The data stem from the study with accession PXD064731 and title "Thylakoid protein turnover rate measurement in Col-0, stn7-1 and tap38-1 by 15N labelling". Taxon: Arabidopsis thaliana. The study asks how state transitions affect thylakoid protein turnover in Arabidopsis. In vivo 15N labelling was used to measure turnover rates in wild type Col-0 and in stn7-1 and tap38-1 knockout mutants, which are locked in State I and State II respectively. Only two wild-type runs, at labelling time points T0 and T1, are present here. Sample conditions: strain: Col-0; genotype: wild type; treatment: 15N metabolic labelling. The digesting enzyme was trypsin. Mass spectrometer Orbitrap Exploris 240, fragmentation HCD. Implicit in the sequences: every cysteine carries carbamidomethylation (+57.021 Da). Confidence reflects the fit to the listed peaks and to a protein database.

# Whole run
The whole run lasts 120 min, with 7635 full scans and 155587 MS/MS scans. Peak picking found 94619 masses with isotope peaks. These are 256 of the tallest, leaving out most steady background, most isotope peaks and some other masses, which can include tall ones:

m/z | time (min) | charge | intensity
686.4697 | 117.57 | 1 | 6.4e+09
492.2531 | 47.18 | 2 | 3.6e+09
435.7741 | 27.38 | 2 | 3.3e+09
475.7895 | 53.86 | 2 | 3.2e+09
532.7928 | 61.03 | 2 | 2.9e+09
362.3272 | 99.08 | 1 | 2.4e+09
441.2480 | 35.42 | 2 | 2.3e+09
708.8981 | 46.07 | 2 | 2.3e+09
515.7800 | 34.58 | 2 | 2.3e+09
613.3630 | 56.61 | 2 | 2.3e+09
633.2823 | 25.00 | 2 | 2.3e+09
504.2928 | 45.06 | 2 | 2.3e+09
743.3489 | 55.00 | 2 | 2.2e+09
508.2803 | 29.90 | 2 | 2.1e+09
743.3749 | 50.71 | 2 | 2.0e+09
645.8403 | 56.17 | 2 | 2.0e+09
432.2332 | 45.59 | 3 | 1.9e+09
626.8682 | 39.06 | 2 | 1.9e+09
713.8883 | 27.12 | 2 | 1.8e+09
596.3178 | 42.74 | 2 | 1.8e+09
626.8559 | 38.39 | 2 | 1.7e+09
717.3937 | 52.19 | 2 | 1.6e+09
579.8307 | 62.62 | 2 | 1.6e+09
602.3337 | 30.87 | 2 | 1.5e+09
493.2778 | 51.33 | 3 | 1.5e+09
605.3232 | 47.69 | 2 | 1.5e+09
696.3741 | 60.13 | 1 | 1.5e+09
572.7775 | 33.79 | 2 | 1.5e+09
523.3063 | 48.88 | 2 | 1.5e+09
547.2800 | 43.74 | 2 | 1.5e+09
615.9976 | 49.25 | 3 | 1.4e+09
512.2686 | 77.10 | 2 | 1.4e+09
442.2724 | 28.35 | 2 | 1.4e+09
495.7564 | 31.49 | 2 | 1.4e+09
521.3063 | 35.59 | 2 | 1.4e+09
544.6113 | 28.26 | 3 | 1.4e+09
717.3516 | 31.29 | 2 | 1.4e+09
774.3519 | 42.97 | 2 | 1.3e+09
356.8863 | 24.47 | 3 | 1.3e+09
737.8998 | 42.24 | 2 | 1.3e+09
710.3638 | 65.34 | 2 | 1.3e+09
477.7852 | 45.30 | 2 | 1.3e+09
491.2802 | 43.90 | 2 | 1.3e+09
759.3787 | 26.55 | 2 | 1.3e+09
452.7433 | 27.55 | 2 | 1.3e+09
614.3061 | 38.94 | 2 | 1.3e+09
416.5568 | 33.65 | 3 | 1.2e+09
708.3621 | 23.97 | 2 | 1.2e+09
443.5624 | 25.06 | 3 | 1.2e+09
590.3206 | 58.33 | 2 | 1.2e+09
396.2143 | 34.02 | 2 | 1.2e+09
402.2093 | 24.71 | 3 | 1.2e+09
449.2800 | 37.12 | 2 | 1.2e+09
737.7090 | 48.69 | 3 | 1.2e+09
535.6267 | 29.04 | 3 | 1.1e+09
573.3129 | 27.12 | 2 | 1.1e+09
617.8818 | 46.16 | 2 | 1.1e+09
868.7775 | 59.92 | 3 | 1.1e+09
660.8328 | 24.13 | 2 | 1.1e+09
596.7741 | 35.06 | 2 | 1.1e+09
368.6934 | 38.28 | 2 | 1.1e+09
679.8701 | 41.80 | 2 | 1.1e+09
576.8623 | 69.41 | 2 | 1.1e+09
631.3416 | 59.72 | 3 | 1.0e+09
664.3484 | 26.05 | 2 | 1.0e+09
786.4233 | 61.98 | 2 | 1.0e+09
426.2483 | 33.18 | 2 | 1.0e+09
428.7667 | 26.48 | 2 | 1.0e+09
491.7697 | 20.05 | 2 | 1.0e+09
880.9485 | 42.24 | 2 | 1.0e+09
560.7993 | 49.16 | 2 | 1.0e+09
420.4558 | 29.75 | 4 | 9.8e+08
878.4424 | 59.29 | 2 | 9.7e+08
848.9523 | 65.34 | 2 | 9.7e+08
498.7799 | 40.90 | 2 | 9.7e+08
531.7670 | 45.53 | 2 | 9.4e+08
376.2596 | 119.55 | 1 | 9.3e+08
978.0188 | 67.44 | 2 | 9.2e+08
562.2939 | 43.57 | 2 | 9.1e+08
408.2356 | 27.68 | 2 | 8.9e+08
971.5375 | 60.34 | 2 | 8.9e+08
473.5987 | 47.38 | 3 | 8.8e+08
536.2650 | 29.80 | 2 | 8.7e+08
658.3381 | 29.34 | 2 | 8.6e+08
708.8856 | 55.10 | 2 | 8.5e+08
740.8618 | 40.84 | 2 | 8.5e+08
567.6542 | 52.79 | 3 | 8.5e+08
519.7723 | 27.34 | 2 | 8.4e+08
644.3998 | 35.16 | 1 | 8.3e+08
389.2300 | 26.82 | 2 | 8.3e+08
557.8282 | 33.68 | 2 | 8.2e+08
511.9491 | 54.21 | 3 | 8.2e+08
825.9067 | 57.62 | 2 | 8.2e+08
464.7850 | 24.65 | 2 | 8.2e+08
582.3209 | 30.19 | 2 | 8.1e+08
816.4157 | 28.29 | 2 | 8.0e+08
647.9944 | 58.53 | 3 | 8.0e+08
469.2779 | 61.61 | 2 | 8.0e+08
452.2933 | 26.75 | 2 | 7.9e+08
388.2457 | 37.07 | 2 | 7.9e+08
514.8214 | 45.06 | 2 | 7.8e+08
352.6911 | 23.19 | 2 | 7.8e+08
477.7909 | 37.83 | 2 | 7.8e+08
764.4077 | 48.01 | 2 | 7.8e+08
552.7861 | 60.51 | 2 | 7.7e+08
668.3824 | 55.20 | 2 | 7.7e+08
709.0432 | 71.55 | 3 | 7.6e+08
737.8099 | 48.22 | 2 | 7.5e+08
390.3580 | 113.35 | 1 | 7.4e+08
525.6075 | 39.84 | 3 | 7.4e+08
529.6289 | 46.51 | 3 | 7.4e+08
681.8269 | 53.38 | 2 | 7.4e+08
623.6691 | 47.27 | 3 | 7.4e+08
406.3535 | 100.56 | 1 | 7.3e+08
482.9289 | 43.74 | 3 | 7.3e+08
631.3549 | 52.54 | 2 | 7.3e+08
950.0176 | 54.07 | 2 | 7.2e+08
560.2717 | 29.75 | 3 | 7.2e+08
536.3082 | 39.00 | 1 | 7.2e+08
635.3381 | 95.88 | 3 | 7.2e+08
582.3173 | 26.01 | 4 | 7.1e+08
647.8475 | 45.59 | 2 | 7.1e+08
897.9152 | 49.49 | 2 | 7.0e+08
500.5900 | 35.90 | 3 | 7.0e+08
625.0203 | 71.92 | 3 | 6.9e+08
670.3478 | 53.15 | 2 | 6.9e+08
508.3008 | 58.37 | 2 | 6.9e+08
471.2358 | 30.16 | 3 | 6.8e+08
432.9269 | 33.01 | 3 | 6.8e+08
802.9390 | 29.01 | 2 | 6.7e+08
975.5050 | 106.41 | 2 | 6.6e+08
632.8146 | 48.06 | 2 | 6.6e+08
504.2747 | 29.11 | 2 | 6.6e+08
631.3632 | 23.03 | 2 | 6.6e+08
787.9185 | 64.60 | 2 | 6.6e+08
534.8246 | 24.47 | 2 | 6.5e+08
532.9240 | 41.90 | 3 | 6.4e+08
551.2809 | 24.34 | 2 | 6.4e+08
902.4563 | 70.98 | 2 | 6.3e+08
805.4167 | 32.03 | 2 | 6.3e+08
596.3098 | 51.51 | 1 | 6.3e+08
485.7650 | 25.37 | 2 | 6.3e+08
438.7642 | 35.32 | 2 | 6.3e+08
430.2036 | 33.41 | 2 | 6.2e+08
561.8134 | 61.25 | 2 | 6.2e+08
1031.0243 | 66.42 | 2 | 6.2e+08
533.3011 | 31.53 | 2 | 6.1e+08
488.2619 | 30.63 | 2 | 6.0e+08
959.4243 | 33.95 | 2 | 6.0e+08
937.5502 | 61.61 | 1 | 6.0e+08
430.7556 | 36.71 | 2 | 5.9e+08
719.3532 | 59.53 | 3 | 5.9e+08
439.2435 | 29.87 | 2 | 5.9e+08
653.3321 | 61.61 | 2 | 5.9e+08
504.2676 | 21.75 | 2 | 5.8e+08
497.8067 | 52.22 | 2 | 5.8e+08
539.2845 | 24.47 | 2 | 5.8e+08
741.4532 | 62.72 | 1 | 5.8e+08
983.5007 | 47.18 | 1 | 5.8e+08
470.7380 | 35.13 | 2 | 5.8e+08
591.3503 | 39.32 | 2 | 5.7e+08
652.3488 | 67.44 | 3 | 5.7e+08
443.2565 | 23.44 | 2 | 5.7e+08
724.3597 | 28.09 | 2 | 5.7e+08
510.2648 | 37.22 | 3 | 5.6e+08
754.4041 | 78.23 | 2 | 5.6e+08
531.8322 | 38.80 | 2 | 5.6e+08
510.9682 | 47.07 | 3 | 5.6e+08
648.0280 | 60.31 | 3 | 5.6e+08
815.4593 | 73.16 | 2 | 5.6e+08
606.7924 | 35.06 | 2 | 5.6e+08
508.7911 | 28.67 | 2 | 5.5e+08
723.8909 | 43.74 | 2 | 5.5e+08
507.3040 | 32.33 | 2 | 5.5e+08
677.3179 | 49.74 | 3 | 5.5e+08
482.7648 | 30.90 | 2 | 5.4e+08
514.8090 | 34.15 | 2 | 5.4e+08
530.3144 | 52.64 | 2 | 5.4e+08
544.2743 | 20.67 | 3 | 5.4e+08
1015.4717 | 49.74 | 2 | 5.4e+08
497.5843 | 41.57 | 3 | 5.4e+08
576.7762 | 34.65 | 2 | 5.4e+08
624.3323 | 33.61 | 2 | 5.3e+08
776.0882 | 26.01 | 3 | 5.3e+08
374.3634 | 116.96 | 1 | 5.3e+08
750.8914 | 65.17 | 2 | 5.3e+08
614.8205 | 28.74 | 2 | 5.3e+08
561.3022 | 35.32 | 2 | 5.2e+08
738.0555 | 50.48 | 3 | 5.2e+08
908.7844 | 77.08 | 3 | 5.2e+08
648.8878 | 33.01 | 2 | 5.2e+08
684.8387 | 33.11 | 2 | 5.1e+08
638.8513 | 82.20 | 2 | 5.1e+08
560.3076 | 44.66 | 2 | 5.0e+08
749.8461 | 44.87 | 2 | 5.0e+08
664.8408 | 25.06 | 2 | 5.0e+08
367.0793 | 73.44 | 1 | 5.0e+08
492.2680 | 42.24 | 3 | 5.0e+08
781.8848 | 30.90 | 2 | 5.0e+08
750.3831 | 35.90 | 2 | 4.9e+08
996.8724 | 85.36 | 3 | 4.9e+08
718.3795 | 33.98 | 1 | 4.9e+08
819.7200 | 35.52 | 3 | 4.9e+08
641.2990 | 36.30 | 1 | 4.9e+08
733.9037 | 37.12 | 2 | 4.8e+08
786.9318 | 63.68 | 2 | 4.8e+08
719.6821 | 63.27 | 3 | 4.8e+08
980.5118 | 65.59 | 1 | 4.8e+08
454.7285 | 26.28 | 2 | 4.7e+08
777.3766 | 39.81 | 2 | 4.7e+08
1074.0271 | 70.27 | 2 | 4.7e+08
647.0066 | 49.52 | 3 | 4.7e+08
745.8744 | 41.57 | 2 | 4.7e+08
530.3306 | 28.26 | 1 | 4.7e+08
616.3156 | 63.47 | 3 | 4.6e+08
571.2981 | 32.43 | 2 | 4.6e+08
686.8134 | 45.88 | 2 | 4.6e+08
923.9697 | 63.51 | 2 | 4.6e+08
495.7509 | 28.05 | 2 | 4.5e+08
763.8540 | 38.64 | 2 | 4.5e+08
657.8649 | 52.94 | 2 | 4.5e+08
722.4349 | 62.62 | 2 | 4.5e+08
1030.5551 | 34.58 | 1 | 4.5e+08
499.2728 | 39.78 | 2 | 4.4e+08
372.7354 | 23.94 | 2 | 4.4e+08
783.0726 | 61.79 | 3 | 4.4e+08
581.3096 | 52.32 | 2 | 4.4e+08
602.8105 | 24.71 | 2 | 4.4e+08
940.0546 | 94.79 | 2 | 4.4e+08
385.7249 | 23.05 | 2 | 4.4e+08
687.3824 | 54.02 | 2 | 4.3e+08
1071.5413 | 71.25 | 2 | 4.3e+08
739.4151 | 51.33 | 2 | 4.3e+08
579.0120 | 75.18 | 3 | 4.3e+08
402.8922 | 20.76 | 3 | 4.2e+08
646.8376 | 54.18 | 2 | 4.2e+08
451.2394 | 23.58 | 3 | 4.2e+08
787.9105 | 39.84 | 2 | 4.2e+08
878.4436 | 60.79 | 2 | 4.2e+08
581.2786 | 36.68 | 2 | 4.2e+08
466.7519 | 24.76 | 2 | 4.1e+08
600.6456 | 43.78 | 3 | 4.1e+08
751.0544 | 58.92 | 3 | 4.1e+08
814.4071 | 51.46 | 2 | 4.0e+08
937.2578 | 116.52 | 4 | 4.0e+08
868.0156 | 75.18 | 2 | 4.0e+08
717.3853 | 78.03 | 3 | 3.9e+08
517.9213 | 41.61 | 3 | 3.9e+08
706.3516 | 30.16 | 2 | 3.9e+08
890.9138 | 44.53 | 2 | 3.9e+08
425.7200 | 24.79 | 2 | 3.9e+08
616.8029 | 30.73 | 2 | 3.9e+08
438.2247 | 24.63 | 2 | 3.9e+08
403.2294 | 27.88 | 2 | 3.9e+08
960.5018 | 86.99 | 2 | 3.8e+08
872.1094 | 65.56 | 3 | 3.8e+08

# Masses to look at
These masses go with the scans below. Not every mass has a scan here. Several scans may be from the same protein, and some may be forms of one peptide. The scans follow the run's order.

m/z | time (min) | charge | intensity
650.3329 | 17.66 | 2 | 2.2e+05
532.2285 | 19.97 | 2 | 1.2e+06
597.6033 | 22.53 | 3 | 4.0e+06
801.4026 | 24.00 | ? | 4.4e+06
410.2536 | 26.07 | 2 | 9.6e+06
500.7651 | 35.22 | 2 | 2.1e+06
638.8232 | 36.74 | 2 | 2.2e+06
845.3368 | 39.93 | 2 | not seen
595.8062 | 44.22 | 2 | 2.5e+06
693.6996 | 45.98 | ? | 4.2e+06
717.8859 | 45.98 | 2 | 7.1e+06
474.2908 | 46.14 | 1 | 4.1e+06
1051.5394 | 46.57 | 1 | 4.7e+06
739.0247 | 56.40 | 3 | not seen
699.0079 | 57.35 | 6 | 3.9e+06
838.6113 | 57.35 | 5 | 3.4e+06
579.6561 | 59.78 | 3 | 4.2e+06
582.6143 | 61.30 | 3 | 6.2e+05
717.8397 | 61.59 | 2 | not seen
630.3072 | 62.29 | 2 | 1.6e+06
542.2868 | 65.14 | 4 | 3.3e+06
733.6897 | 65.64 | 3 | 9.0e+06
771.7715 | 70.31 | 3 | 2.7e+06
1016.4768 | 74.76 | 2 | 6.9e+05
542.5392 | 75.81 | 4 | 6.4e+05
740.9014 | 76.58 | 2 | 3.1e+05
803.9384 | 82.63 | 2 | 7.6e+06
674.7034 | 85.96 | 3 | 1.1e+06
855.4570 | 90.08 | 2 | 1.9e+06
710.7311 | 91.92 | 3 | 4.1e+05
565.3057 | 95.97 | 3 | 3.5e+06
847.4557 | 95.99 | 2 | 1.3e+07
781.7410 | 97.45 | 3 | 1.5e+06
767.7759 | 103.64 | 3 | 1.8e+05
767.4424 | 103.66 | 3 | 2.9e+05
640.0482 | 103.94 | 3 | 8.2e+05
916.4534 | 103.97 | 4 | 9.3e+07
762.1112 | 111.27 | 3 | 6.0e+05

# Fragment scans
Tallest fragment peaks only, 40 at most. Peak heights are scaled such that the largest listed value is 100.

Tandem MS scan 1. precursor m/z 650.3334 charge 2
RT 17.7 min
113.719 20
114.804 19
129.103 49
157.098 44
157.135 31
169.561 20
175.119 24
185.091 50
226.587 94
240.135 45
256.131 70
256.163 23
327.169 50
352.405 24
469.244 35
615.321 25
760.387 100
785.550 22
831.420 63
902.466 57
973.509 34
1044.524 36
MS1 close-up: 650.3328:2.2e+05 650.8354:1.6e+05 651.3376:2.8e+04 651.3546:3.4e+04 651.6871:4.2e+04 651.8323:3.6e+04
Fragment assignments: y8 at 831.420, y9 +A at 902.466, y10 +A at 973.509, y11 +A at 1044.524, b2 +SP at 185.091, b3 +A at 256.131, b4 +A at 327.169, b6 +AA at 469.244, y1-H2O at 129.103, a2 at 157.098, internal PAA at 240.135
Candidate sequences: {"SPAAAAENGGDLVK": "fairly confident"}
From: Ethylene-responsive transcription factor CRF5 (CRF5, O82339)

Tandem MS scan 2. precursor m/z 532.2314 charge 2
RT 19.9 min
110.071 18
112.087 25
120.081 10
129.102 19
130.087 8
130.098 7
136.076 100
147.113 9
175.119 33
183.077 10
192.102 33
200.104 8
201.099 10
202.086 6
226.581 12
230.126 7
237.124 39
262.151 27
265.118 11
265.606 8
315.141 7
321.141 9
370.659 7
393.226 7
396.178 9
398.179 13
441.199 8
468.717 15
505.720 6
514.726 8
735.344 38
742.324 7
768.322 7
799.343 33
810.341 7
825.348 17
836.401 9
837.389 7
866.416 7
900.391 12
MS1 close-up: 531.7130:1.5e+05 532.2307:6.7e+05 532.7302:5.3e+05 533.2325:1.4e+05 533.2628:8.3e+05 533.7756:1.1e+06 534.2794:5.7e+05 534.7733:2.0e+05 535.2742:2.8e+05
Fragment assignments: y1 +R at 175.119, y3 +AF at 393.226, y6 +SM[Oxidation]D at 742.324, y7 +G at 799.343, y8 +T at 900.391, b2 +YT at 265.118, y7-CH4SO at 735.344, b8-CH4SO at 825.348, a2 at 237.124, Imm-R-NH3 at 112.087, Imm-F at 120.081, Imm-Y at 136.076
Candidate sequences: {"YTGSM[Oxidation]DAFR": "confident"}
From: Mitochondrial carnitine/acylcarnitine carrier-like protein (BOU, Q93XM7)

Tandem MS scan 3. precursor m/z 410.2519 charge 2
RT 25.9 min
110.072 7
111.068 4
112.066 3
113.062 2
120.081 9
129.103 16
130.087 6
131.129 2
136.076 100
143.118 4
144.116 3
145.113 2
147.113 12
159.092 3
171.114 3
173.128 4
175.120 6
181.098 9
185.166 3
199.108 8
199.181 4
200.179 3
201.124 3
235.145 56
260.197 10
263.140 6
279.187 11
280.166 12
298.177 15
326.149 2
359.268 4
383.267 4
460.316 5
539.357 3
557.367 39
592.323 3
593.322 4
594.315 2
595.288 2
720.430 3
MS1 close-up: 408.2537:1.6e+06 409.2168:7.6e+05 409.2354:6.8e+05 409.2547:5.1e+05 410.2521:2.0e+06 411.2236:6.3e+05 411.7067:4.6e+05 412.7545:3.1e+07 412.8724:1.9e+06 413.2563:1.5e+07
Fragment assignments: y1 +K at 147.113, y2 +L at 260.197, y3 +V at 359.268, y4 +T at 460.316, y5 +P at 557.367, y5^2+ at 279.187, y6 +Y at 720.430, b2 +VY at 263.140, y1-H2O at 129.103, y1-NH3 at 130.087, y5-H2O at 539.357, a2 at 235.145, internal PT-CO at 171.114, internal TV-CO at 173.128, internal PT-H2O at 181.098, internal PT at 199.108, internal TV at 201.124, internal PTV-H2O at 280.166, internal PTV at 298.177, Imm-Y at 136.076
Candidate sequences: {"VYPTVLK": "confident"}
From: Thioredoxin-like protein CDSP32, chloroplastic (CDSP32, Q9SGS4)

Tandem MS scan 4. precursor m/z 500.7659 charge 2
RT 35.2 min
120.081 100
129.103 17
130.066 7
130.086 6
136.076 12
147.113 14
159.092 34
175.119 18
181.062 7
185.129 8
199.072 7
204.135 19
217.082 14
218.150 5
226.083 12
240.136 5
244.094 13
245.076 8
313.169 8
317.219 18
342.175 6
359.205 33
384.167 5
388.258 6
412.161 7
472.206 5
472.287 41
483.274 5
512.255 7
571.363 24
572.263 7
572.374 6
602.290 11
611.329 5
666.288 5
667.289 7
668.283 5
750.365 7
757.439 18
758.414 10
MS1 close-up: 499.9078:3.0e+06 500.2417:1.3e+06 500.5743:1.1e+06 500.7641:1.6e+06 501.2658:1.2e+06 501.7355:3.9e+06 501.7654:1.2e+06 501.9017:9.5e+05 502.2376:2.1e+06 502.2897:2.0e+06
Fragment assignments: y1 +R at 175.119, y3 +PS at 359.205, y4 +L at 472.287, y5 +V at 571.363, y6 +W at 757.439, b2 +EN at 244.094, y3-NH3 at 342.175, b2-H2O at 226.083, b3-H2O at 412.161, Imm-W at 159.092
Candidate sequences: {"ENWVLPSR": "confident"}
From: Alpha-glucan water dikinase 1, chloroplastic (GWD1, Q9SAC6)

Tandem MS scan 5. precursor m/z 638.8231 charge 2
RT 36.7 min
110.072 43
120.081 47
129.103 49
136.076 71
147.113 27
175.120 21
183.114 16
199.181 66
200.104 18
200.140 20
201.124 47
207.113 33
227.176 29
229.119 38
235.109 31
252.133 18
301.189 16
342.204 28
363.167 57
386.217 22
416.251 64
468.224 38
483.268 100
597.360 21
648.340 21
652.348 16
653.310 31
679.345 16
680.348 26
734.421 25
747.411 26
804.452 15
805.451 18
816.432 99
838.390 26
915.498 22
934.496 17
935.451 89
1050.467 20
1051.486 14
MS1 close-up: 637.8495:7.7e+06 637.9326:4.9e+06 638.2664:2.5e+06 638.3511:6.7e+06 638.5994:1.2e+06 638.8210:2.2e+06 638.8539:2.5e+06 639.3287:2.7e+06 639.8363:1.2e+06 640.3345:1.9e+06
Fragment assignments: y1 +K at 147.113, y7 at 653.310, y9 +GQ at 838.390, y10 +P at 935.451, y10^2+ at 468.224, y11 +D at 1050.467, b2 +IL at 227.176, b3 +D at 342.204, y1-H2O at 129.103, a2 at 199.181, Imm-F at 120.081
Candidate sequences: {"ILDPGQGGGFGMK": "fairly confident"}
From: Protein TIC 20-II, chloroplastic (TIC20-II, O82251)

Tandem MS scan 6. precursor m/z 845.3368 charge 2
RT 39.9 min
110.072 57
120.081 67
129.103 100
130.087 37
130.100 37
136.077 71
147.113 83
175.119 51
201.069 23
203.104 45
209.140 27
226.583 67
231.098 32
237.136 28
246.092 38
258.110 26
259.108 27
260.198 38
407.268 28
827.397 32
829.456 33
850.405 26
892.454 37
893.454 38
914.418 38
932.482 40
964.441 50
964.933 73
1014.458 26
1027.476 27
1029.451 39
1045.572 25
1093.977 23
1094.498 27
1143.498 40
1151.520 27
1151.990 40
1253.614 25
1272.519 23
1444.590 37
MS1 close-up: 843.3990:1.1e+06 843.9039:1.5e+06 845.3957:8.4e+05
Fragment assignments: y1 +K at 147.113, y2 +L at 260.198, y3 +F at 407.268, y6 +CME at 827.397, y7 +S at 914.418, y8 +D at 1029.451, y9 +N at 1143.498, y10 +E at 1272.519, y12 +GD at 1444.590, b2 +MN at 246.092, y1-H2O at 129.103, y1-NH3 at 130.087, Imm-F at 120.081
Candidate sequences: {"MNGDENDSCMEFLK": "confident"}
From: Thioredoxin-like protein CDSP32, chloroplastic (CDSP32, Q9SGS4)

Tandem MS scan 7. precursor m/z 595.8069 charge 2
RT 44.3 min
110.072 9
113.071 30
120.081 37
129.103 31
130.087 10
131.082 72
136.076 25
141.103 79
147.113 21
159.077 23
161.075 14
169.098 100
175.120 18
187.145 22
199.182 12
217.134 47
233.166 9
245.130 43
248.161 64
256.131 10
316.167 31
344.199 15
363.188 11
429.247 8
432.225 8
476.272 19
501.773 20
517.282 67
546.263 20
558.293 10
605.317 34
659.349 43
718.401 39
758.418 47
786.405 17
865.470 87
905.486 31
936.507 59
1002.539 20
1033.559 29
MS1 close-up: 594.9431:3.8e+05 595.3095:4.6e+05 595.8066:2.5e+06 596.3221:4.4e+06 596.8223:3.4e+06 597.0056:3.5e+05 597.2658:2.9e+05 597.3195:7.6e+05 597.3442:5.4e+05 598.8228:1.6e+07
Fragment assignments: y1 +R at 175.120, y4 +AGE at 432.225, y5 +N at 546.263, y6 +L at 659.349, y7 +V at 758.418, y8 +F at 905.486, y9 +P at 1002.539, y9^2+ at 501.773, y10-H2O^2+ at 558.293, a2 at 161.075, internal PFV at 344.199, Imm-F at 120.081
Candidate sequences: {"GMPFVLNAGER": "confident"}
From: Alpha-glucan water dikinase 1, chloroplastic (GWD1, Q9SAC6)
Likely also present: SAPAFIELDTK, charge 2, m/z 596.31; its peaks: y1 at 147.113, b2 at 159.077, y2 at 248.161, b3 at 256.131, y3 at 363.188, y4 at 476.272, y5 at 605.317, y6 at 718.401, y7 at 865.470, y8 at 936.507, y9 at 1033.559

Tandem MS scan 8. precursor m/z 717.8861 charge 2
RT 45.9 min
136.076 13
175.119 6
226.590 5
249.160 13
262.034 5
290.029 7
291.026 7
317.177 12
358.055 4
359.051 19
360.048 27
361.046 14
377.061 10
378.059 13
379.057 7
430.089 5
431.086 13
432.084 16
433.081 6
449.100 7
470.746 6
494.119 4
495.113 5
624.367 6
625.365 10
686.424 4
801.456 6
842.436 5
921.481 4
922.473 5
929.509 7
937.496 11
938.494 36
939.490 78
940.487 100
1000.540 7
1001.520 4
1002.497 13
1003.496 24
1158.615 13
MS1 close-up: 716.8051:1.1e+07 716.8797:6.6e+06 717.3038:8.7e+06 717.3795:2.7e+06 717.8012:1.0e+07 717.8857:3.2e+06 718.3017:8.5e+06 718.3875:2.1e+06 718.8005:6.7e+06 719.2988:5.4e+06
Fragment assignments: y1 +R at 175.119, y6 at 686.424, y7 +D at 801.456, y8 +Q at 929.509, y9 +A at 1000.540, y11 +GT at 1158.615, a2 at 249.160, Imm-Y at 136.076
Candidate sequences: {"LYGTAQDIEGVIR": "fairly confident"}
From: Alpha-glucan water dikinase 1, chloroplastic (GWD1, Q9SAC6)

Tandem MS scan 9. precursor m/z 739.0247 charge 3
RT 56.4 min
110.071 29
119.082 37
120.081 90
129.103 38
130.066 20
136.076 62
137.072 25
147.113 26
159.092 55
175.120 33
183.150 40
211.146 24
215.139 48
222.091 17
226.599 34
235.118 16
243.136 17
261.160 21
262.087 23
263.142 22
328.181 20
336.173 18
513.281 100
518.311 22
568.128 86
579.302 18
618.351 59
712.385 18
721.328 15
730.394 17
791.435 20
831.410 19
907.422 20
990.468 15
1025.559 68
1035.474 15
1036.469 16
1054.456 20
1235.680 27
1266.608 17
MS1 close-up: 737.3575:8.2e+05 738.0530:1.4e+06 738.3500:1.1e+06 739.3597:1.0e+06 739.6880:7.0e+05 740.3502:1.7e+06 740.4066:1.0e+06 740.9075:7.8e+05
Fragment assignments: y1 +R at 175.120, y8 at 907.422, y9 +M[Oxidation] at 1054.456, y11 +LV at 1266.608, b2 +TC at 262.087, Imm-F at 120.081
Candidate sequences: {"TCNDVVFLLVM[Oxidation]GDESDKTR": "fairly confident"}
From: Thioredoxin-like protein CDSP32, chloroplastic (CDSP32, Q9SGS4)

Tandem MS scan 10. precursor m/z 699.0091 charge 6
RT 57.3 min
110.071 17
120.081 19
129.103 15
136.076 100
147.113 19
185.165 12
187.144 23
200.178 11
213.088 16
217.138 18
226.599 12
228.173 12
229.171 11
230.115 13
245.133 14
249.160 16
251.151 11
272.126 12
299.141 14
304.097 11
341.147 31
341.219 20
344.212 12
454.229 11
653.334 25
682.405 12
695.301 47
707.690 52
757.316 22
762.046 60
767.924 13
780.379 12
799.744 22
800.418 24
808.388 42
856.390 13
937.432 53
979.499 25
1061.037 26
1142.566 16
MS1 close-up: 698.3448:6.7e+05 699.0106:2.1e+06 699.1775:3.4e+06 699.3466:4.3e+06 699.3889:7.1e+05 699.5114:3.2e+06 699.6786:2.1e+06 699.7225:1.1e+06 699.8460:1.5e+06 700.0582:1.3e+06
Fragment assignments: y1 +K at 147.113, y14^2+ at 767.924, y18^2+ at 979.499, y18^3+ at 653.334, y19^2+ +Y at 1061.037, y19^3+ at 707.690, y20^2+ +Y at 1142.566, y20^3+ at 762.046, y21^3+ +L at 799.744, b2 +IH at 251.151, b6 at 695.301, b7 +I at 808.388, b8 +E at 937.432, y1-H2O at 129.103, internal PD at 213.088, internal LM-CO at 217.138, internal LM at 245.133, internal GDV at 272.126, internal MGD at 304.097, internal PDQ at 341.147, internal VQL at 341.219, internal PDQL at 454.229, Imm-H at 110.071, Imm-Y at 136.076
Candidate sequences: {"IHEEEGIEPDQLMGDVLYYGDNHSAVVQLHGRPDVEK": "fairly confident"}
From: Thioredoxin-like protein CDSP32, chloroplastic (CDSP32, Q9SGS4)

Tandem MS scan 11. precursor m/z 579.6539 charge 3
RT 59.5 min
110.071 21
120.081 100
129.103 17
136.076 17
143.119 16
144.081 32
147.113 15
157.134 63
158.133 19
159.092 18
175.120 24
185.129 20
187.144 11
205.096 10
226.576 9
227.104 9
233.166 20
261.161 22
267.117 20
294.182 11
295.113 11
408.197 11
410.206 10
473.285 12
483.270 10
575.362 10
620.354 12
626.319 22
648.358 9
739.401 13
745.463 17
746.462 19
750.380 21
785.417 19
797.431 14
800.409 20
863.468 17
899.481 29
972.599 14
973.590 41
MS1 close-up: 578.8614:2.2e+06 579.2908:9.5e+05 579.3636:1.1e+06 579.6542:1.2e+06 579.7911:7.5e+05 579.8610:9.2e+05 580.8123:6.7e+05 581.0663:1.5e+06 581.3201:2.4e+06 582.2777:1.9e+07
Fragment assignments: y1 +K at 147.113, y7 at 800.409, y8 +V at 899.481, b2 +PE at 227.104, b6 at 626.319, b7 +L at 739.401, y1-H2O at 129.103, Imm-H at 110.071
Candidate sequences: {"PETLANLVVCSLHVGK": "fairly confident"}
From: Coatomer subunit epsilon-1 (At1g30630, Q9SA78) (or a close relative)

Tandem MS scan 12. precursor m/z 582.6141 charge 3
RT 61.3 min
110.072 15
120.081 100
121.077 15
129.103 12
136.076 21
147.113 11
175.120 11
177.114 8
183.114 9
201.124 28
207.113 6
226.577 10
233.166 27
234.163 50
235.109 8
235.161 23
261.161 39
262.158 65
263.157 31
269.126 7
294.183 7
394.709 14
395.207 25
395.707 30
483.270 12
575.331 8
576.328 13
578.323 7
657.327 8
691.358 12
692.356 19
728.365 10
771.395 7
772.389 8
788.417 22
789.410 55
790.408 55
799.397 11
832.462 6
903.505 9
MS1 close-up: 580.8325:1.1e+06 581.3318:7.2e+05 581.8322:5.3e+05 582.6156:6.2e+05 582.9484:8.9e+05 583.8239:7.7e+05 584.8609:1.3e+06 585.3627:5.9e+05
Fragment assignments: y1 +K at 147.113, y2 +F at 294.183, y3^2+ +A at 183.114, y5 +YE at 657.327, y6 +A at 728.365, y7 +A at 799.397, y1-H2O at 129.103, a2 at 201.124, internal PGN at 269.126, Imm-F at 120.081, Imm-Y at 136.076
Candidate sequences: {"EVPGNATMFAAYEAFK": "fairly confident"}
From: Mitochondrial carnitine/acylcarnitine carrier-like protein (BOU, Q93XM7)

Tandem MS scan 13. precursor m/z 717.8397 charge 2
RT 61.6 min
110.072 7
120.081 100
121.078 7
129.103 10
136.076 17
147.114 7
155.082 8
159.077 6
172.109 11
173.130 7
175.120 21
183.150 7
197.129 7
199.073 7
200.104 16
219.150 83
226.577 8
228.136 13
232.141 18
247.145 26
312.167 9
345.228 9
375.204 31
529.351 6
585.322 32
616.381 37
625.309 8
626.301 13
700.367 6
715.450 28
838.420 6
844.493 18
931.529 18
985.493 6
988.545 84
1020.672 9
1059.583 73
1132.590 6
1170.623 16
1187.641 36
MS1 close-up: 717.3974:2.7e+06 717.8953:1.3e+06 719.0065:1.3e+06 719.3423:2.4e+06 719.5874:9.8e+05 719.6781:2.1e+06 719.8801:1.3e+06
Fragment assignments: y1 +K at 147.114, y7 at 838.420, y8 +F at 985.493, b2 +TG at 159.077, y1-H2O at 129.103, Imm-F at 120.081
Candidate sequences: {"TGSGFFFDFQGPK": "fairly confident"}
From: Disease resistance protein RLM3 (RLM3, Q9FT77)
Likely also present: FVQAGSEVSALLGR, charge 2, m/z 717.39; its peaks: y1 at 175.120, y2 at 232.141, b2 at 247.145, b3 at 375.204, y6 at 616.381, y7 at 715.450, y8 at 844.493, y10 at 988.545, y11 at 1059.583, y12 at 1187.641

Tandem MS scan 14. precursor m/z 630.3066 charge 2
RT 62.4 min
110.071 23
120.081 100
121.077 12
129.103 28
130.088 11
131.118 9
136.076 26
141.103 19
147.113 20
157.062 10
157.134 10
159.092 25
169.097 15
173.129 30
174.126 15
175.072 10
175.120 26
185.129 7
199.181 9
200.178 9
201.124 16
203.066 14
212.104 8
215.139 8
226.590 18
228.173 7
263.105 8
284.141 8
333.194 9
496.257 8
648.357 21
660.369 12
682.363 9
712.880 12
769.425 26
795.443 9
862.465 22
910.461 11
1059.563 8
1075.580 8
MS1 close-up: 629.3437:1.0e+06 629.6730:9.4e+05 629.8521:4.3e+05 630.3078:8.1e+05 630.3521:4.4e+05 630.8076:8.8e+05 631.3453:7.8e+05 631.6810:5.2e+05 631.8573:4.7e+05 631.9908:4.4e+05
Fragment assignments: y1 +K at 147.113, y2 +W at 333.194, y3 +Y at 496.257, y5 +SV at 682.363, y6 +L at 795.443, y7 +D at 910.461, b2 +SD at 203.066, y1-H2O at 129.103, y1-NH3 at 130.088, a2 at 175.072, Imm-F at 120.081, Imm-Y at 136.076, Imm-W at 159.092
Candidate sequences: {"SDFDLSVYWK": "confident"}
From: Alpha-glucan water dikinase 1, chloroplastic (GWD1, Q9SAC6)

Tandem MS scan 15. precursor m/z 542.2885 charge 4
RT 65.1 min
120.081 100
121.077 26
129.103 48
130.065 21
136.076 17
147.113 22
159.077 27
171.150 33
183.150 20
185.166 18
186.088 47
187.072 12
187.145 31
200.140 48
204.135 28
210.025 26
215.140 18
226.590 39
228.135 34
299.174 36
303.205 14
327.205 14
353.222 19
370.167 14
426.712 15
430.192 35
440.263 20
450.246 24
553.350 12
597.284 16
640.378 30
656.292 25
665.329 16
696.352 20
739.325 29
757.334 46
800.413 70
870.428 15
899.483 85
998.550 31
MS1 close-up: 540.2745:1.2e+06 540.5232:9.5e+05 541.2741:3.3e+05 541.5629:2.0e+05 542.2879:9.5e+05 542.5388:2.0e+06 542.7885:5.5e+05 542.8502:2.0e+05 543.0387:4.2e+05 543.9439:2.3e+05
Compared with scan 11, the neutral mass is about 429.19 Da heavier. Shared peaks include that scan's y1, y7 and y8. Moved by the same mass: scan 11's b2 to 656.292 (b6 here).
Fragment assignments: y1 +K at 147.113, y2 +G at 204.135, y3 +V at 303.205, y4 +H at 440.263, y5 +L at 553.350, y6 +S at 640.378, y7 +C at 800.413, y8 +V at 899.483, y8^2+ at 450.246, y9 +V at 998.550, b2 +DA at 187.072, b4 +KD at 430.192, b6 +PE at 656.292, b7 +T at 757.334, b8 +L at 870.428, y1-H2O at 129.103, b7-H2O at 739.325, b7-H2O^2+ at 370.167, b8-H2O^2+ at 426.712, a2 at 159.077, internal AN at 186.088, internal TL-CO at 187.145, internal AK at 200.140, internal TL at 215.140, internal NL at 228.135, internal LAN at 299.174, internal NLV at 327.205
Candidate sequences: {"DAKDPETLANLVVCSLHVGK": "confident"}
From: Coatomer subunit epsilon-1 (At1g30630, Q9SA78) (or a close relative)

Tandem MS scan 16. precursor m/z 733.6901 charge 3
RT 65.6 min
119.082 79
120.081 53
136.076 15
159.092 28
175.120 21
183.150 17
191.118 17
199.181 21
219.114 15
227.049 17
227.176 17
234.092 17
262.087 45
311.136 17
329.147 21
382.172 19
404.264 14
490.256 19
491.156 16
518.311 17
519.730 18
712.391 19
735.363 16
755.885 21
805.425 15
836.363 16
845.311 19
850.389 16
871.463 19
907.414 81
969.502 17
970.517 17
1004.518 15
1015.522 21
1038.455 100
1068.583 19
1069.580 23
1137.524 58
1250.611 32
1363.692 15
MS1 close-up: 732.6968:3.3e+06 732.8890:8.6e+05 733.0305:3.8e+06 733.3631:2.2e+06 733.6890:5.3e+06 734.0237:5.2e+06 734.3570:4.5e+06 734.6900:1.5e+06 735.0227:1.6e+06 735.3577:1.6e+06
Against scan 9, the neutral mass is about 16.00 Da lighter. The peaks in common include that scan's b2, y1 and y8. Moved by the same mass: that scan's y9 to 1038.455, y11 to 1250.611.
Fragment assignments: y1 +R at 175.120, y3 +KT at 404.264, y6 +ESD at 735.363, y7 +D at 850.389, y8 +G at 907.414, y9 +M at 1038.455, y9^2+ at 519.730, y10 +V at 1137.524, y11 +L at 1250.611, y12 +L at 1363.692, y13^2+ +F at 755.885, y14^2+ +V at 805.425, b2 +TC at 262.087, b4 +ND at 491.156, b7 +VVF at 836.363, a2 at 234.092, internal LL-CO at 199.181, internal LL at 227.176, internal NDV at 329.147, Imm-F at 120.081
Candidate sequences: {"TCNDVVFLLVMGDESDKTR": "confident"}
From: Thioredoxin-like protein CDSP32, chloroplastic (CDSP32, Q9SGS4)

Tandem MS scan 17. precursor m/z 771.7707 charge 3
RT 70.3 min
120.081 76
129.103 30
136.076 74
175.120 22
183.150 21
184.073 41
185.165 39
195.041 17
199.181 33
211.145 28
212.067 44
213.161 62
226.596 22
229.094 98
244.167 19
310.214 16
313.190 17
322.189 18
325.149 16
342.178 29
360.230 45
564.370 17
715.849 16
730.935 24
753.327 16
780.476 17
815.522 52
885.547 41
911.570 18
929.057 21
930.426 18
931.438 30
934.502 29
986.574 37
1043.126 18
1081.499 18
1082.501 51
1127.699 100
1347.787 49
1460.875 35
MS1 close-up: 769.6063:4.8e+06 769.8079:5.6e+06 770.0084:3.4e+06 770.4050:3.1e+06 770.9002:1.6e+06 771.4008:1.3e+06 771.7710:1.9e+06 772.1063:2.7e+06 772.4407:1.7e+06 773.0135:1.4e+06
Fragment assignments: y1 +R at 175.120, y7 at 815.522, y10 +PSK at 1127.699, y12 +GY at 1347.787, y13 +L at 1460.875, y13^2+ at 730.935, y14^2+ +V at 780.476, y16^2+ +PL at 885.547, y17^2+ +S at 929.057, y18^2+ +D at 986.574, y19^2+ +L at 1043.126, b2 +NN at 229.094, b3 +L at 342.178, b2-NH3 at 212.067, b3-NH3 at 325.149, internal PL-CO at 183.150, internal LV-CO at 185.165, internal PL at 211.145, internal LV at 213.161, internal PLV at 310.214, internal PSK at 313.190, Imm-F at 120.081, Imm-Y at 136.076
Candidate sequences: {"NNLDSPLVLGYPSKPIGLFIR": "confident"}
From: Alpha-glucan water dikinase 1, chloroplastic (GWD1, Q9SAC6)

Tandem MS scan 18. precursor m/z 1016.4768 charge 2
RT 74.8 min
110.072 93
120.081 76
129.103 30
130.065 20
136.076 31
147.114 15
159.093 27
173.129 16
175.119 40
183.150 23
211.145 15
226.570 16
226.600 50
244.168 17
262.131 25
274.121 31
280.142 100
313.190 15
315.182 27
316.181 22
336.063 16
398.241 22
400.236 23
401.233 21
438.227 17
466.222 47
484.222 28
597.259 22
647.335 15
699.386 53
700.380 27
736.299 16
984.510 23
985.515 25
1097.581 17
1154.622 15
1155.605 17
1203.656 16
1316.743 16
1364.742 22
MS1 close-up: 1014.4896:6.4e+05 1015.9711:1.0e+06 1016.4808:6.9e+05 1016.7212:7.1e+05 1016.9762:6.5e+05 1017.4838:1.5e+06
Fragment assignments: y1 +K at 147.114, y6 at 647.335, b2 +IC at 274.121, y1-H2O at 129.103, Imm-F at 120.081
Candidate sequences: {"ICFATCFDSGILSDLQGK": "tentative"}
From: Alpha-glucan water dikinase 1, chloroplastic (GWD1, Q9SAC6), if the peptide is right

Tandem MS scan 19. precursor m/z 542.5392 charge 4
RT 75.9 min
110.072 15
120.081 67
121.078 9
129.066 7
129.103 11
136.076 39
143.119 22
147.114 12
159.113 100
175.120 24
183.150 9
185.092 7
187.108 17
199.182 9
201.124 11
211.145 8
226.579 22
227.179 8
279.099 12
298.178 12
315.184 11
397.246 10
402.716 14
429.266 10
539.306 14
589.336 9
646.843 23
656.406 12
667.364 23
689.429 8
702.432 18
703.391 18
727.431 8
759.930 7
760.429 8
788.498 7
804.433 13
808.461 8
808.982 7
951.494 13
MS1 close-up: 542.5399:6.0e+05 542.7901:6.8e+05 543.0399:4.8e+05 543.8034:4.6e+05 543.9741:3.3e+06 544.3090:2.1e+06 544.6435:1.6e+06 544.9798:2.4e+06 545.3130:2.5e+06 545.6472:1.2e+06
Fragment assignments: y1 +R at 175.120, y4 +QVH at 539.306, y6 +GA at 667.364, y7 +H at 804.433, y7^2+ at 402.716, y8 +F at 951.494, y10^2+ +LL at 589.336, y11^2+ +D at 646.843, y12^2+ +L at 703.391, y13^2+ +L at 759.930, y14^2+ +P at 808.461, b2 +SV at 187.108, a2 at 159.113, internal GA at 129.066, internal PL-CO at 183.150, internal SP at 185.092, internal PL at 211.145, internal YD at 279.099, internal SPL at 298.178, Imm-H at 110.072, Imm-F at 120.081, Imm-Y at 136.076, y13^2+ iso1 at 760.429
Candidate sequences: {"SVYDSPLLDLLFHGAQVHR": "confident"}
From: Biotin synthase, mitochondrial (BIO2, P54967)

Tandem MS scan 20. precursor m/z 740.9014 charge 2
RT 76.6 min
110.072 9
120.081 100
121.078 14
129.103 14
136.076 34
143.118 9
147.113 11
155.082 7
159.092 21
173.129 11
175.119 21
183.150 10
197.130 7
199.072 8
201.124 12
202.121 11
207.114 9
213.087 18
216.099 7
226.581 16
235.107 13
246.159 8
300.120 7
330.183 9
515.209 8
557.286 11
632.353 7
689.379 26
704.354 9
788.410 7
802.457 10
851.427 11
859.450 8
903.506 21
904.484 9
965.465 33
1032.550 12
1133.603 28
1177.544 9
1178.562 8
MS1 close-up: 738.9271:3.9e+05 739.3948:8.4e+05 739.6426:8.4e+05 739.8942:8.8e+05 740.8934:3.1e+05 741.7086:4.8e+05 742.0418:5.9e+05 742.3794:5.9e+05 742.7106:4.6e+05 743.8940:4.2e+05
Fragment assignments: y1 +R at 175.119, y2 +A at 246.159, y5 +CIL at 632.353, y6 +G at 689.379, y7 +L at 802.457, y8 +T at 903.506, y9 +E at 1032.550, y10 +T at 1133.603, b2 +FS at 235.107, b3-H2O at 330.183, a2 at 207.114, internal SI-CO at 173.129, internal SI at 201.124, Imm-F at 120.081
Candidate sequences: {"FSITETLGCILAR": "confident"}
From: Protein TPLATE (TPLATE, F4J8D3)

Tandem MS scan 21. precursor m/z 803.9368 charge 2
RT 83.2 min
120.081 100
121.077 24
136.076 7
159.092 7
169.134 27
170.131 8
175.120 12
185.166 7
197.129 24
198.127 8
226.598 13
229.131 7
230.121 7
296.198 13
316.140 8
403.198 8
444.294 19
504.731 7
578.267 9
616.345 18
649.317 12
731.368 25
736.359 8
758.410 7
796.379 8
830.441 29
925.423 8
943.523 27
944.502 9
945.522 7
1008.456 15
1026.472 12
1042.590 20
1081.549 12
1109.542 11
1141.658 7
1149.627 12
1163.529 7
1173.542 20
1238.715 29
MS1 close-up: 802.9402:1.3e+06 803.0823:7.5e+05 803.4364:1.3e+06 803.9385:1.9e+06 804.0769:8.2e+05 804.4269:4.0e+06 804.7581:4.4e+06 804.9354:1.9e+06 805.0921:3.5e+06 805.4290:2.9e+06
Fragment assignments: y1 +R at 175.120, y8 at 945.522, y10 +GF at 1149.627, Imm-F at 120.081, Imm-W at 159.092
Candidate sequences: {"SAGQLGFAGILVWMR as its M+1 isotope": "tentative"}
From: Alpha-glucan water dikinase 1, chloroplastic (GWD1, Q9SAC6), if the peptide is right

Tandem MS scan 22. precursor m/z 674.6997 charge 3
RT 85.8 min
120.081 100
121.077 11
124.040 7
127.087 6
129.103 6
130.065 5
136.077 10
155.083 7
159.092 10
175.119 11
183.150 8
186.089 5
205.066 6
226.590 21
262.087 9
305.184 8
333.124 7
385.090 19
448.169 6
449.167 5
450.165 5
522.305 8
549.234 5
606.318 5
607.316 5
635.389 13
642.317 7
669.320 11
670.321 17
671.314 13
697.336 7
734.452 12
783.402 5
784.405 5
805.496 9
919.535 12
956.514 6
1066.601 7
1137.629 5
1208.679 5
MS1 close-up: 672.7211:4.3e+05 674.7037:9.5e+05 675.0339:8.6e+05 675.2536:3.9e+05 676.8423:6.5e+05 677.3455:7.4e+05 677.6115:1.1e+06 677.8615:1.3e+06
Fragment assignments: y1 +R at 175.119, y4 +FTV at 522.305, y5 +L at 635.389, y6 +V at 734.452, y7 +A at 805.496, y8 +N at 919.535, y9 +F at 1066.601, y10 +A at 1137.629, y11 +A at 1208.679, b2 +GM[Oxidation] at 205.066, b3 +G at 262.087, b4 +A at 333.124, b8-H2O at 697.336, internal NA at 186.089, Imm-F at 120.081
Candidate sequences: {"GM[Oxidation]GAPLATVAAFNAVLFTVR": "confident"}
From: Mitochondrial carnitine/acylcarnitine carrier-like protein (BOU, Q93XM7)

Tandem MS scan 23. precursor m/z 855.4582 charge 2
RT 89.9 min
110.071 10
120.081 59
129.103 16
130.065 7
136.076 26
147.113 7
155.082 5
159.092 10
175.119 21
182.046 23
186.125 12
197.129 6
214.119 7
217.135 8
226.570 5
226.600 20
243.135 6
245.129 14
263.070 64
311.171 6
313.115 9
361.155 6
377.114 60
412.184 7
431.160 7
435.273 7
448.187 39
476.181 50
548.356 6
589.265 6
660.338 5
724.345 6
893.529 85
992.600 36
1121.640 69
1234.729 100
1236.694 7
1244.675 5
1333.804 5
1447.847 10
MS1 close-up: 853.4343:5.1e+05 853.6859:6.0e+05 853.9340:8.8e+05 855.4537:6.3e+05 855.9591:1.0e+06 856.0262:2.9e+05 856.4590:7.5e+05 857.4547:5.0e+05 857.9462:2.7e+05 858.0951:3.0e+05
Fragment assignments: y1 +R at 175.119, y3 +FI at 435.273, y4 +L at 548.356, y7 +PTF at 893.529, y8 +V at 992.600, y9 +E at 1121.640, y10 +I at 1234.729, y11 +V at 1333.804, y12 +N at 1447.847, b2 +DM[Oxidation] at 263.070, b3 +N at 377.114, b4 +V at 476.181, b5 +I at 589.265, b3-CH4SO at 313.115, b4-CH4SO at 412.184, a4 at 448.187, internal NV-CO at 186.125, internal VP at 197.129, internal NV at 214.119, internal IE at 243.135, internal M[Oxidation]NV at 361.155, Imm-F at 120.081
Candidate sequences: {"DM[Oxidation]NVIEVPTFLFIR": "confident"}
From: Thioredoxin-like protein CDSP32, chloroplastic (CDSP32, Q9SGS4)

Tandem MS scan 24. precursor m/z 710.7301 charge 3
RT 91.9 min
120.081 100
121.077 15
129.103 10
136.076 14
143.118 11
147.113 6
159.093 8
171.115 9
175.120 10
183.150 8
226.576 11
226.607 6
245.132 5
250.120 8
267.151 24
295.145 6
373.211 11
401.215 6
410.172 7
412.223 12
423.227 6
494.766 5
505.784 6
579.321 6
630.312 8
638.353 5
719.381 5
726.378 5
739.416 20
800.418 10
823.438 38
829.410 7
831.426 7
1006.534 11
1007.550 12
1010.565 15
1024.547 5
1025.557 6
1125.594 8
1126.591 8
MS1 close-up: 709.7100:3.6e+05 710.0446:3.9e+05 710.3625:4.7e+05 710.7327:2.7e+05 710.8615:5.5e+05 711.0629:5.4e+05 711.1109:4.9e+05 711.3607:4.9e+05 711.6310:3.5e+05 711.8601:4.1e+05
Fragment assignments: y1 +K at 147.113, y3 +FE at 423.227, y5 +GV at 579.321, y6 +F at 726.378, y7 +P at 823.438, y7^2+ at 412.223, y9 +AL at 1007.550, b7 at 739.416, b10 +PTS at 1024.547, y1-H2O at 129.103, b10-H2O at 1006.534, internal GI-CO at 143.118, internal GI at 171.115, internal PF at 245.132, Imm-F at 120.081, Imm-W at 159.093, b10 iso1 at 1025.557
Candidate sequences: {"VPSWVGIPTSVALPFGVFEK": "fairly confident"}
From: Alpha-glucan water dikinase 1, chloroplastic (GWD1, Q9SAC6)
Likely also present: FFDPLGLAADPEK, charge 2, m/z 710.36; its peaks: b2 at 295.145, y3 at 373.211, b3 at 410.172, y6 at 630.312, y8 at 800.418

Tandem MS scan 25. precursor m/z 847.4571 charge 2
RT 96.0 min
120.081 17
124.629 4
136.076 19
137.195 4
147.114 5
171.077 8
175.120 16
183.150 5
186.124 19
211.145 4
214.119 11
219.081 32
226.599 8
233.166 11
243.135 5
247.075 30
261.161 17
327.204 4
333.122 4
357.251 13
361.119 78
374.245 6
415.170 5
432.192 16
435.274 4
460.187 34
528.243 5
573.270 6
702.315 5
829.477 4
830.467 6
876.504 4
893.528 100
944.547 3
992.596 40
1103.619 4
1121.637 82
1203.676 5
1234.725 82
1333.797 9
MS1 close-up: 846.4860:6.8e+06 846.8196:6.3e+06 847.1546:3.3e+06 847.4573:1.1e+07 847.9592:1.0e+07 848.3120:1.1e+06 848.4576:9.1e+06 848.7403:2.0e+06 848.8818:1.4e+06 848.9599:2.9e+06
Relative to scan 23, this peptide measures about 16.00 Da lighter. Recurring here: that scan's y1, y3, y7, y8, y9, y10 and y11. Shifted by that mass: that scan's b2 to 247.075, b3 to 361.119, b4 to 460.187, b5 to 573.270.
Fragment assignments: y1 +R at 175.120, y3 +FI at 435.274, y7 at 893.528, y8 +V at 992.596, y9 +E at 1121.637, y10 +I at 1234.725, y11 +V at 1333.797, b2 +DM at 247.075, b3 +N at 361.119, b4 +V at 460.187, b5 +I at 573.270, b6 +E at 702.315, y7-NH3 at 876.504, y9-H2O at 1103.619, a2 at 219.081, a3 at 333.122, a4 at 432.192, internal NV-CO at 186.124, internal NV at 214.119, internal FL-CO at 233.166, internal IE at 243.135, internal FL at 261.161, internal NVI at 327.204, internal LFI at 374.245, Imm-F at 120.081
Candidate sequences: {"DMNVIEVPTFLFIR": "confident"}
From: Thioredoxin-like protein CDSP32, chloroplastic (CDSP32, Q9SGS4)

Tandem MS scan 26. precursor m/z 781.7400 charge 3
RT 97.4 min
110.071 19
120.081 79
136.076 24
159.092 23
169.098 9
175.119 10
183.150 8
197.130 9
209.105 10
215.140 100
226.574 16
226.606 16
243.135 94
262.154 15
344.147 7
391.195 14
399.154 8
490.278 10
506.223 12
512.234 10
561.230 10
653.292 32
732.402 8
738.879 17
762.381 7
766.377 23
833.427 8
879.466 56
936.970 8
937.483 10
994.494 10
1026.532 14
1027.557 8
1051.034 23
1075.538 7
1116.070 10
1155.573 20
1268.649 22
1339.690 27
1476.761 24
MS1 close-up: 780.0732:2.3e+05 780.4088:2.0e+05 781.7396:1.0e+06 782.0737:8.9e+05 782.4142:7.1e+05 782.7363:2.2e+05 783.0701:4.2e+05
Fragment assignments: y1 +R at 175.119, y2 +S at 262.154, y3 +E at 391.195, y4 +D at 506.223, y5 +F at 653.292, y6 +I at 766.377, y7 +L at 879.466, y8 +F at 1026.532, y9 +E at 1155.573, y10 +I at 1268.649, y11 +A at 1339.690, y12 +H at 1476.761, y12^2+ at 738.879, y16^2+ at 936.970, y17^2+ +D at 994.494, y18^2+ +I at 1051.034, b2 +LE at 243.135, b10 at 1075.538, a2 at 215.140, internal PA at 169.098, internal HA at 209.105, internal IDD at 344.147, internal DDPA at 399.154, internal PAIHA at 490.278, Imm-H at 110.071, Imm-F at 120.081
Candidate sequences: {"LEIDDPAIHAIEFLIFDESR": "confident"}
From: Alpha-glucan water dikinase 1, chloroplastic (GWD1, Q9SAC6)

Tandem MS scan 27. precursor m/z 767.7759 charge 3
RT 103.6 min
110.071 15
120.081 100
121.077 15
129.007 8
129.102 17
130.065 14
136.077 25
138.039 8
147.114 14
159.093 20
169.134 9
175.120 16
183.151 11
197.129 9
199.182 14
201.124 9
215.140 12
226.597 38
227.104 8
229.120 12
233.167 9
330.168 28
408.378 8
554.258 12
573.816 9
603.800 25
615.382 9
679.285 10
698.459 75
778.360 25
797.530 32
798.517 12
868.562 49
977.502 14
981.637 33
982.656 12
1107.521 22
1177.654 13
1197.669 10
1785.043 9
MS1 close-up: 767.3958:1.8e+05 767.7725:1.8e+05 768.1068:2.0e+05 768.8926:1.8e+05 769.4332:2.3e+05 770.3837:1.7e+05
Fragment assignments: y1 +R at 175.120, y6 at 698.459, y7 +V at 797.530, y8 +A at 868.562, y9 +L at 981.637, b6 at 679.285, b7 +V at 778.360, b10 +TLD at 1107.521, internal VP-CO at 169.134, internal VP at 197.129, internal VT at 201.124, internal TL at 215.140, internal LD at 229.120, internal TLD at 330.168, Imm-F at 120.081
Candidate sequences: {"FNAM[Oxidation]QAVTLDVLLAVPVLLTR as its M+1 isotope": "fairly confident"}
From: Protein TIC 20-II, chloroplastic (TIC20-II, O82251)

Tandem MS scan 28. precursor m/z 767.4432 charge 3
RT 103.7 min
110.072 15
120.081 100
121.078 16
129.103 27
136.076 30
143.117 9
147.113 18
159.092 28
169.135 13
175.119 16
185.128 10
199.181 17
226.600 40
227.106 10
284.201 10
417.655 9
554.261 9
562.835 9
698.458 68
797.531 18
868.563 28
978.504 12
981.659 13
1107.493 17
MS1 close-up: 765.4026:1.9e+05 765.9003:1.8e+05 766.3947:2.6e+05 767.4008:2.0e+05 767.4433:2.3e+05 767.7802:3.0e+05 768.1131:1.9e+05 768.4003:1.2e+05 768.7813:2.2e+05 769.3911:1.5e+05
Fragment assignments: y1 +R at 175.119, y6 at 698.458, y7 +V at 797.531, y8 +A at 868.563, y9 +L at 981.659, b10 at 1107.493, internal LA at 185.128, Imm-F at 120.081
Candidate sequences: {"FNAM[Oxidation]QAVTLDVLLAVPVLLTR": "fairly confident"}
From: Protein TIC 20-II, chloroplastic (TIC20-II, O82251)

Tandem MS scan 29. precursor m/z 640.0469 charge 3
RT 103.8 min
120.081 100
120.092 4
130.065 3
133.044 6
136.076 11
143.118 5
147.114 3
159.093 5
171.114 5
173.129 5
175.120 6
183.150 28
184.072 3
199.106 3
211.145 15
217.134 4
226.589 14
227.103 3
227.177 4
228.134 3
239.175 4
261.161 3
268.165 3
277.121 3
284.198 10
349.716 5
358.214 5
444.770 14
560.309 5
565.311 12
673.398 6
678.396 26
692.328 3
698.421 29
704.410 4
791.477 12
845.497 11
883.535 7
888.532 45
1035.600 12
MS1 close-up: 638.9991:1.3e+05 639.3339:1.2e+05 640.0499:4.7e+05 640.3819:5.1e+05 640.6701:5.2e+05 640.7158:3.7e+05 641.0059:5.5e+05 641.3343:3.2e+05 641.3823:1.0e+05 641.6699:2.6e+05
Fragment assignments: y1 +R at 175.120, y4 +NLY at 565.311, y5 +L at 678.396, y6 +I at 791.477, y7 +P at 888.532, y7^2+ at 444.770, y8 +F at 1035.600, b2 +LG at 171.114, b3 +L at 284.198, b6 +LFE at 673.398, b8 +PI at 883.535, a2 at 143.118, internal PI-CO at 183.150, internal PI at 211.145, internal EP at 227.103, internal LL at 227.177, internal LN at 228.134, internal LF at 261.161, internal FE at 277.121, internal PIF at 358.214, Imm-F at 120.081, Imm-Y at 136.076
Candidate sequences: {"LGLLFEPIFPILNLYR": "confident"}
From: Protein TIC 20-II, chloroplastic (TIC20-II, O82251)

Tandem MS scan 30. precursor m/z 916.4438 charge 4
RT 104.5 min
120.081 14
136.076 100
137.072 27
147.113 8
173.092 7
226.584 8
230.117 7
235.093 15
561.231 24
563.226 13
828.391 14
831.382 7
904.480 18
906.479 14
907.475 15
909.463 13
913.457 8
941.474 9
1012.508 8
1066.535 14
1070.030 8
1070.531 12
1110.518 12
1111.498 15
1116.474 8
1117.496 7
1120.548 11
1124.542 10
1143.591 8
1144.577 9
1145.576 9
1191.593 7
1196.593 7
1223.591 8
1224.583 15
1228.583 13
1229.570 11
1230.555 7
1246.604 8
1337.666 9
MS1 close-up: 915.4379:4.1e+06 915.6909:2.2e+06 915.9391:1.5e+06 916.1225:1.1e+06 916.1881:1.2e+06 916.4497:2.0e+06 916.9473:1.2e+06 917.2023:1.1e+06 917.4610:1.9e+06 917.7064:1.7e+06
Fragment assignments: -
Candidate sequences: unassigned

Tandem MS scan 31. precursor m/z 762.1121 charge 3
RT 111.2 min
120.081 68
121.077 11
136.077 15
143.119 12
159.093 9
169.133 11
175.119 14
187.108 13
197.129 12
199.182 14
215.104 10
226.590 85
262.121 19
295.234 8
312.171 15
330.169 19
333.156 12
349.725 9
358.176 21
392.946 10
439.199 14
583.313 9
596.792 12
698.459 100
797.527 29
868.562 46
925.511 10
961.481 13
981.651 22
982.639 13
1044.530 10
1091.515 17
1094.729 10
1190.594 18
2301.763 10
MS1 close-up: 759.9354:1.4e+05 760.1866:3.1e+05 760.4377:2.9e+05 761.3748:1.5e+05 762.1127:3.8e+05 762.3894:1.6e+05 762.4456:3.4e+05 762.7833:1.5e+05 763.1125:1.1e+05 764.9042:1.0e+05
Compared with scan 28, this peptide measures about 15.99 Da lighter. Recurring here: scan 28's y1, y6, y7, y8 and y9. Shifted by that mass: scan 28's b10 to 1091.515.
Fragment assignments: y1 +R at 175.119, y6 at 698.459, y7 +V at 797.527, y8 +A at 868.562, y9 +L at 981.651, y10 +L at 1094.729, b2 +FN at 262.121, b3 +A at 333.156, b10 at 1091.515, b11 +V at 1190.594, internal VP-CO at 169.133, internal DV-CO at 187.108, internal VP at 197.129, internal DV at 215.104, internal TLD at 330.169, Imm-F at 120.081
Candidate sequences: {"FNAMQAVTLDVLLAVPVLLTR": "fairly confident"}
From: Protein TIC 20-II, chloroplastic (TIC20-II, O82251)

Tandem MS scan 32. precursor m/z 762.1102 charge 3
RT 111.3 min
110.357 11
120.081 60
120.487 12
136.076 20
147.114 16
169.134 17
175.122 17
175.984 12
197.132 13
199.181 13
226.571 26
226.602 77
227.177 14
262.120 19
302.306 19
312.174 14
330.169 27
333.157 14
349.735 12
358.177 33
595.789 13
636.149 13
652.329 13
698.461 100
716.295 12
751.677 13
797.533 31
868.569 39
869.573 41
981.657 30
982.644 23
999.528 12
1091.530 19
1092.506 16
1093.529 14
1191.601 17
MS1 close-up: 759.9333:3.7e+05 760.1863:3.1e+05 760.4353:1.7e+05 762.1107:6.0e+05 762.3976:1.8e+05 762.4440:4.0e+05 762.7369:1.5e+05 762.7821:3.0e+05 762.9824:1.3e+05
Same precursor as scan 31 and at about the same time. Recurring here: scan 31's b2, b3, b10, y1, y6, y7, y8 and y9.
Fragment assignments: y1 +R at 175.122, y6 at 698.461, y6^2+ at 349.735, y7 +V at 797.533, y8 +A at 868.569, y9 +L at 981.657, b2 +FN at 262.120, b3 +A at 333.157, b10 at 1091.530, internal VP-CO at 169.134, internal VP at 197.132, internal LL-CO at 199.181, internal LL at 227.177, internal TLD at 330.169, Imm-F at 120.081, y8 iso1 at 869.573
Candidate sequences: {"FNAMQAVTLDVLLAVPVLLTR": "fairly confident"}
From: Protein TIC 20-II, chloroplastic (TIC20-II, O82251)

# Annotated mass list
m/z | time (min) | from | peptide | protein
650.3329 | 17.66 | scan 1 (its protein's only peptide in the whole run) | SPAAAAENGGDLVK | CRF5 (rests on one peptide)
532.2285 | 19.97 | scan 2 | YTGSM[Oxidation]DAFR | BOU
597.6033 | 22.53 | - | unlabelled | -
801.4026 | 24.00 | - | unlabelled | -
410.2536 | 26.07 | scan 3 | VYPTVLK | CDSP32
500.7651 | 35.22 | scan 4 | ENWVLPSR | GWD1
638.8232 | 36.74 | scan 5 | ILDPGQGGGFGMK | TIC20-II
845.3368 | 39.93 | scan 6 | MNGDENDSCMEFLK | CDSP32
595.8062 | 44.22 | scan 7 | GMPFVLNAGER | GWD1
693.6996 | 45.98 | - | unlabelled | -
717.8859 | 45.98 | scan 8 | LYGTAQDIEGVIR | GWD1
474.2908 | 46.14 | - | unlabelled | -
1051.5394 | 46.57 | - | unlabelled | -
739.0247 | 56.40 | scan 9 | TCNDVVFLLVM[Oxidation]GDESDKTR | CDSP32
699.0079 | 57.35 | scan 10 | IHEEEGIEPDQLMGDVLYYGDNHSAVVQLHGRPDVEK | CDSP32
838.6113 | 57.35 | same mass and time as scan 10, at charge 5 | IHEEEGIEPDQLMGDVLYYGDNHSAVVQLHGRPDVEK | CDSP32
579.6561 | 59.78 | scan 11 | PETLANLVVCSLHVGK | At1g30630 (or a close relative)
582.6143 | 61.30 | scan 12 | EVPGNATMFAAYEAFK | BOU
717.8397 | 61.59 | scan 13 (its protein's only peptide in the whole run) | TGSGFFFDFQGPK | RLM3 (rests on one peptide)
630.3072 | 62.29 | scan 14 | SDFDLSVYWK | GWD1
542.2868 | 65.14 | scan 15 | DAKDPETLANLVVCSLHVGK | At1g30630 (or a close relative)
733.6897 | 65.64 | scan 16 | TCNDVVFLLVMGDESDKTR | CDSP32
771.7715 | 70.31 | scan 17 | NNLDSPLVLGYPSKPIGLFIR | GWD1
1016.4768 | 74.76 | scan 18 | ICFATCFDSGILSDLQGK (uncertain) | GWD1, if the peptide is right
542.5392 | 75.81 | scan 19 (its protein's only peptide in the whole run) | SVYDSPLLDLLFHGAQVHR | BIO2 (rests on one peptide)
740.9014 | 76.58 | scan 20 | FSITETLGCILAR | TPLATE
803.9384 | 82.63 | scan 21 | SAGQLGFAGILVWMR as its M+1 isotope (uncertain) | GWD1, if the peptide is right
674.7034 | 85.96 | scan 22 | GM[Oxidation]GAPLATVAAFNAVLFTVR | BOU
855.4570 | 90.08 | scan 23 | DM[Oxidation]NVIEVPTFLFIR | CDSP32
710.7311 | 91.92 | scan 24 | VPSWVGIPTSVALPFGVFEK | GWD1
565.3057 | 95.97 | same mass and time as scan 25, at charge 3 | DMNVIEVPTFLFIR | CDSP32
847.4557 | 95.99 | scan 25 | DMNVIEVPTFLFIR | CDSP32
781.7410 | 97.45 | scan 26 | LEIDDPAIHAIEFLIFDESR | GWD1
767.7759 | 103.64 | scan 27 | FNAM[Oxidation]QAVTLDVLLAVPVLLTR as its M+1 isotope | TIC20-II
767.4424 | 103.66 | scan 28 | FNAM[Oxidation]QAVTLDVLLAVPVLLTR | TIC20-II
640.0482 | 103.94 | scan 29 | LGLLFEPIFPILNLYR | TIC20-II
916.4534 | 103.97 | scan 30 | unlabelled | -
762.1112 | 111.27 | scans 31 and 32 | FNAMQAVTLDVLLAVPVLLTR | TIC20-II

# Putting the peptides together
- Scans 2, 12 and 22: 3 peptides of Mitochondrial carnitine/acylcarnitine carrier-like protein (BOU, Q93XM7). These scans cover residues 68-87, 184-199 and 251-259 of its 300 residues.
- Scans 3, 6, 9, 10, 16, 23 and 25: 5 peptides of Thioredoxin-like protein CDSP32, chloroplastic (CDSP32, Q9SGS4). These scans cover residues 121-139, 162-198, 225-231 and 245-272 of its 302 residues.
- Scans 4, 7, 8, 14, 17, 24 and 26: 7 peptides of Alpha-glucan water dikinase 1, chloroplastic (GWD1, Q9SAC6). These scans cover residues 130-137, 165-184, 453-463, 652-661, 1107-1126, 1287-1307 and 1374-1386 of its 1399 residues. Scans 18 and 21 may belong here too.
- Scans 5, 27, 28, 29, 31 and 32: 3 peptides of Protein TIC 20-II, chloroplastic (TIC20-II, O82251). These scans cover residues 88-103 and 132-165 of its 208 residues.
- Scans 11 and 15: 2 peptides of Coatomer subunit epsilon-1 (At1g30630, Q9SA78). These scans cover residues 236-255 of its 292 residues. Each could also come from a close relative.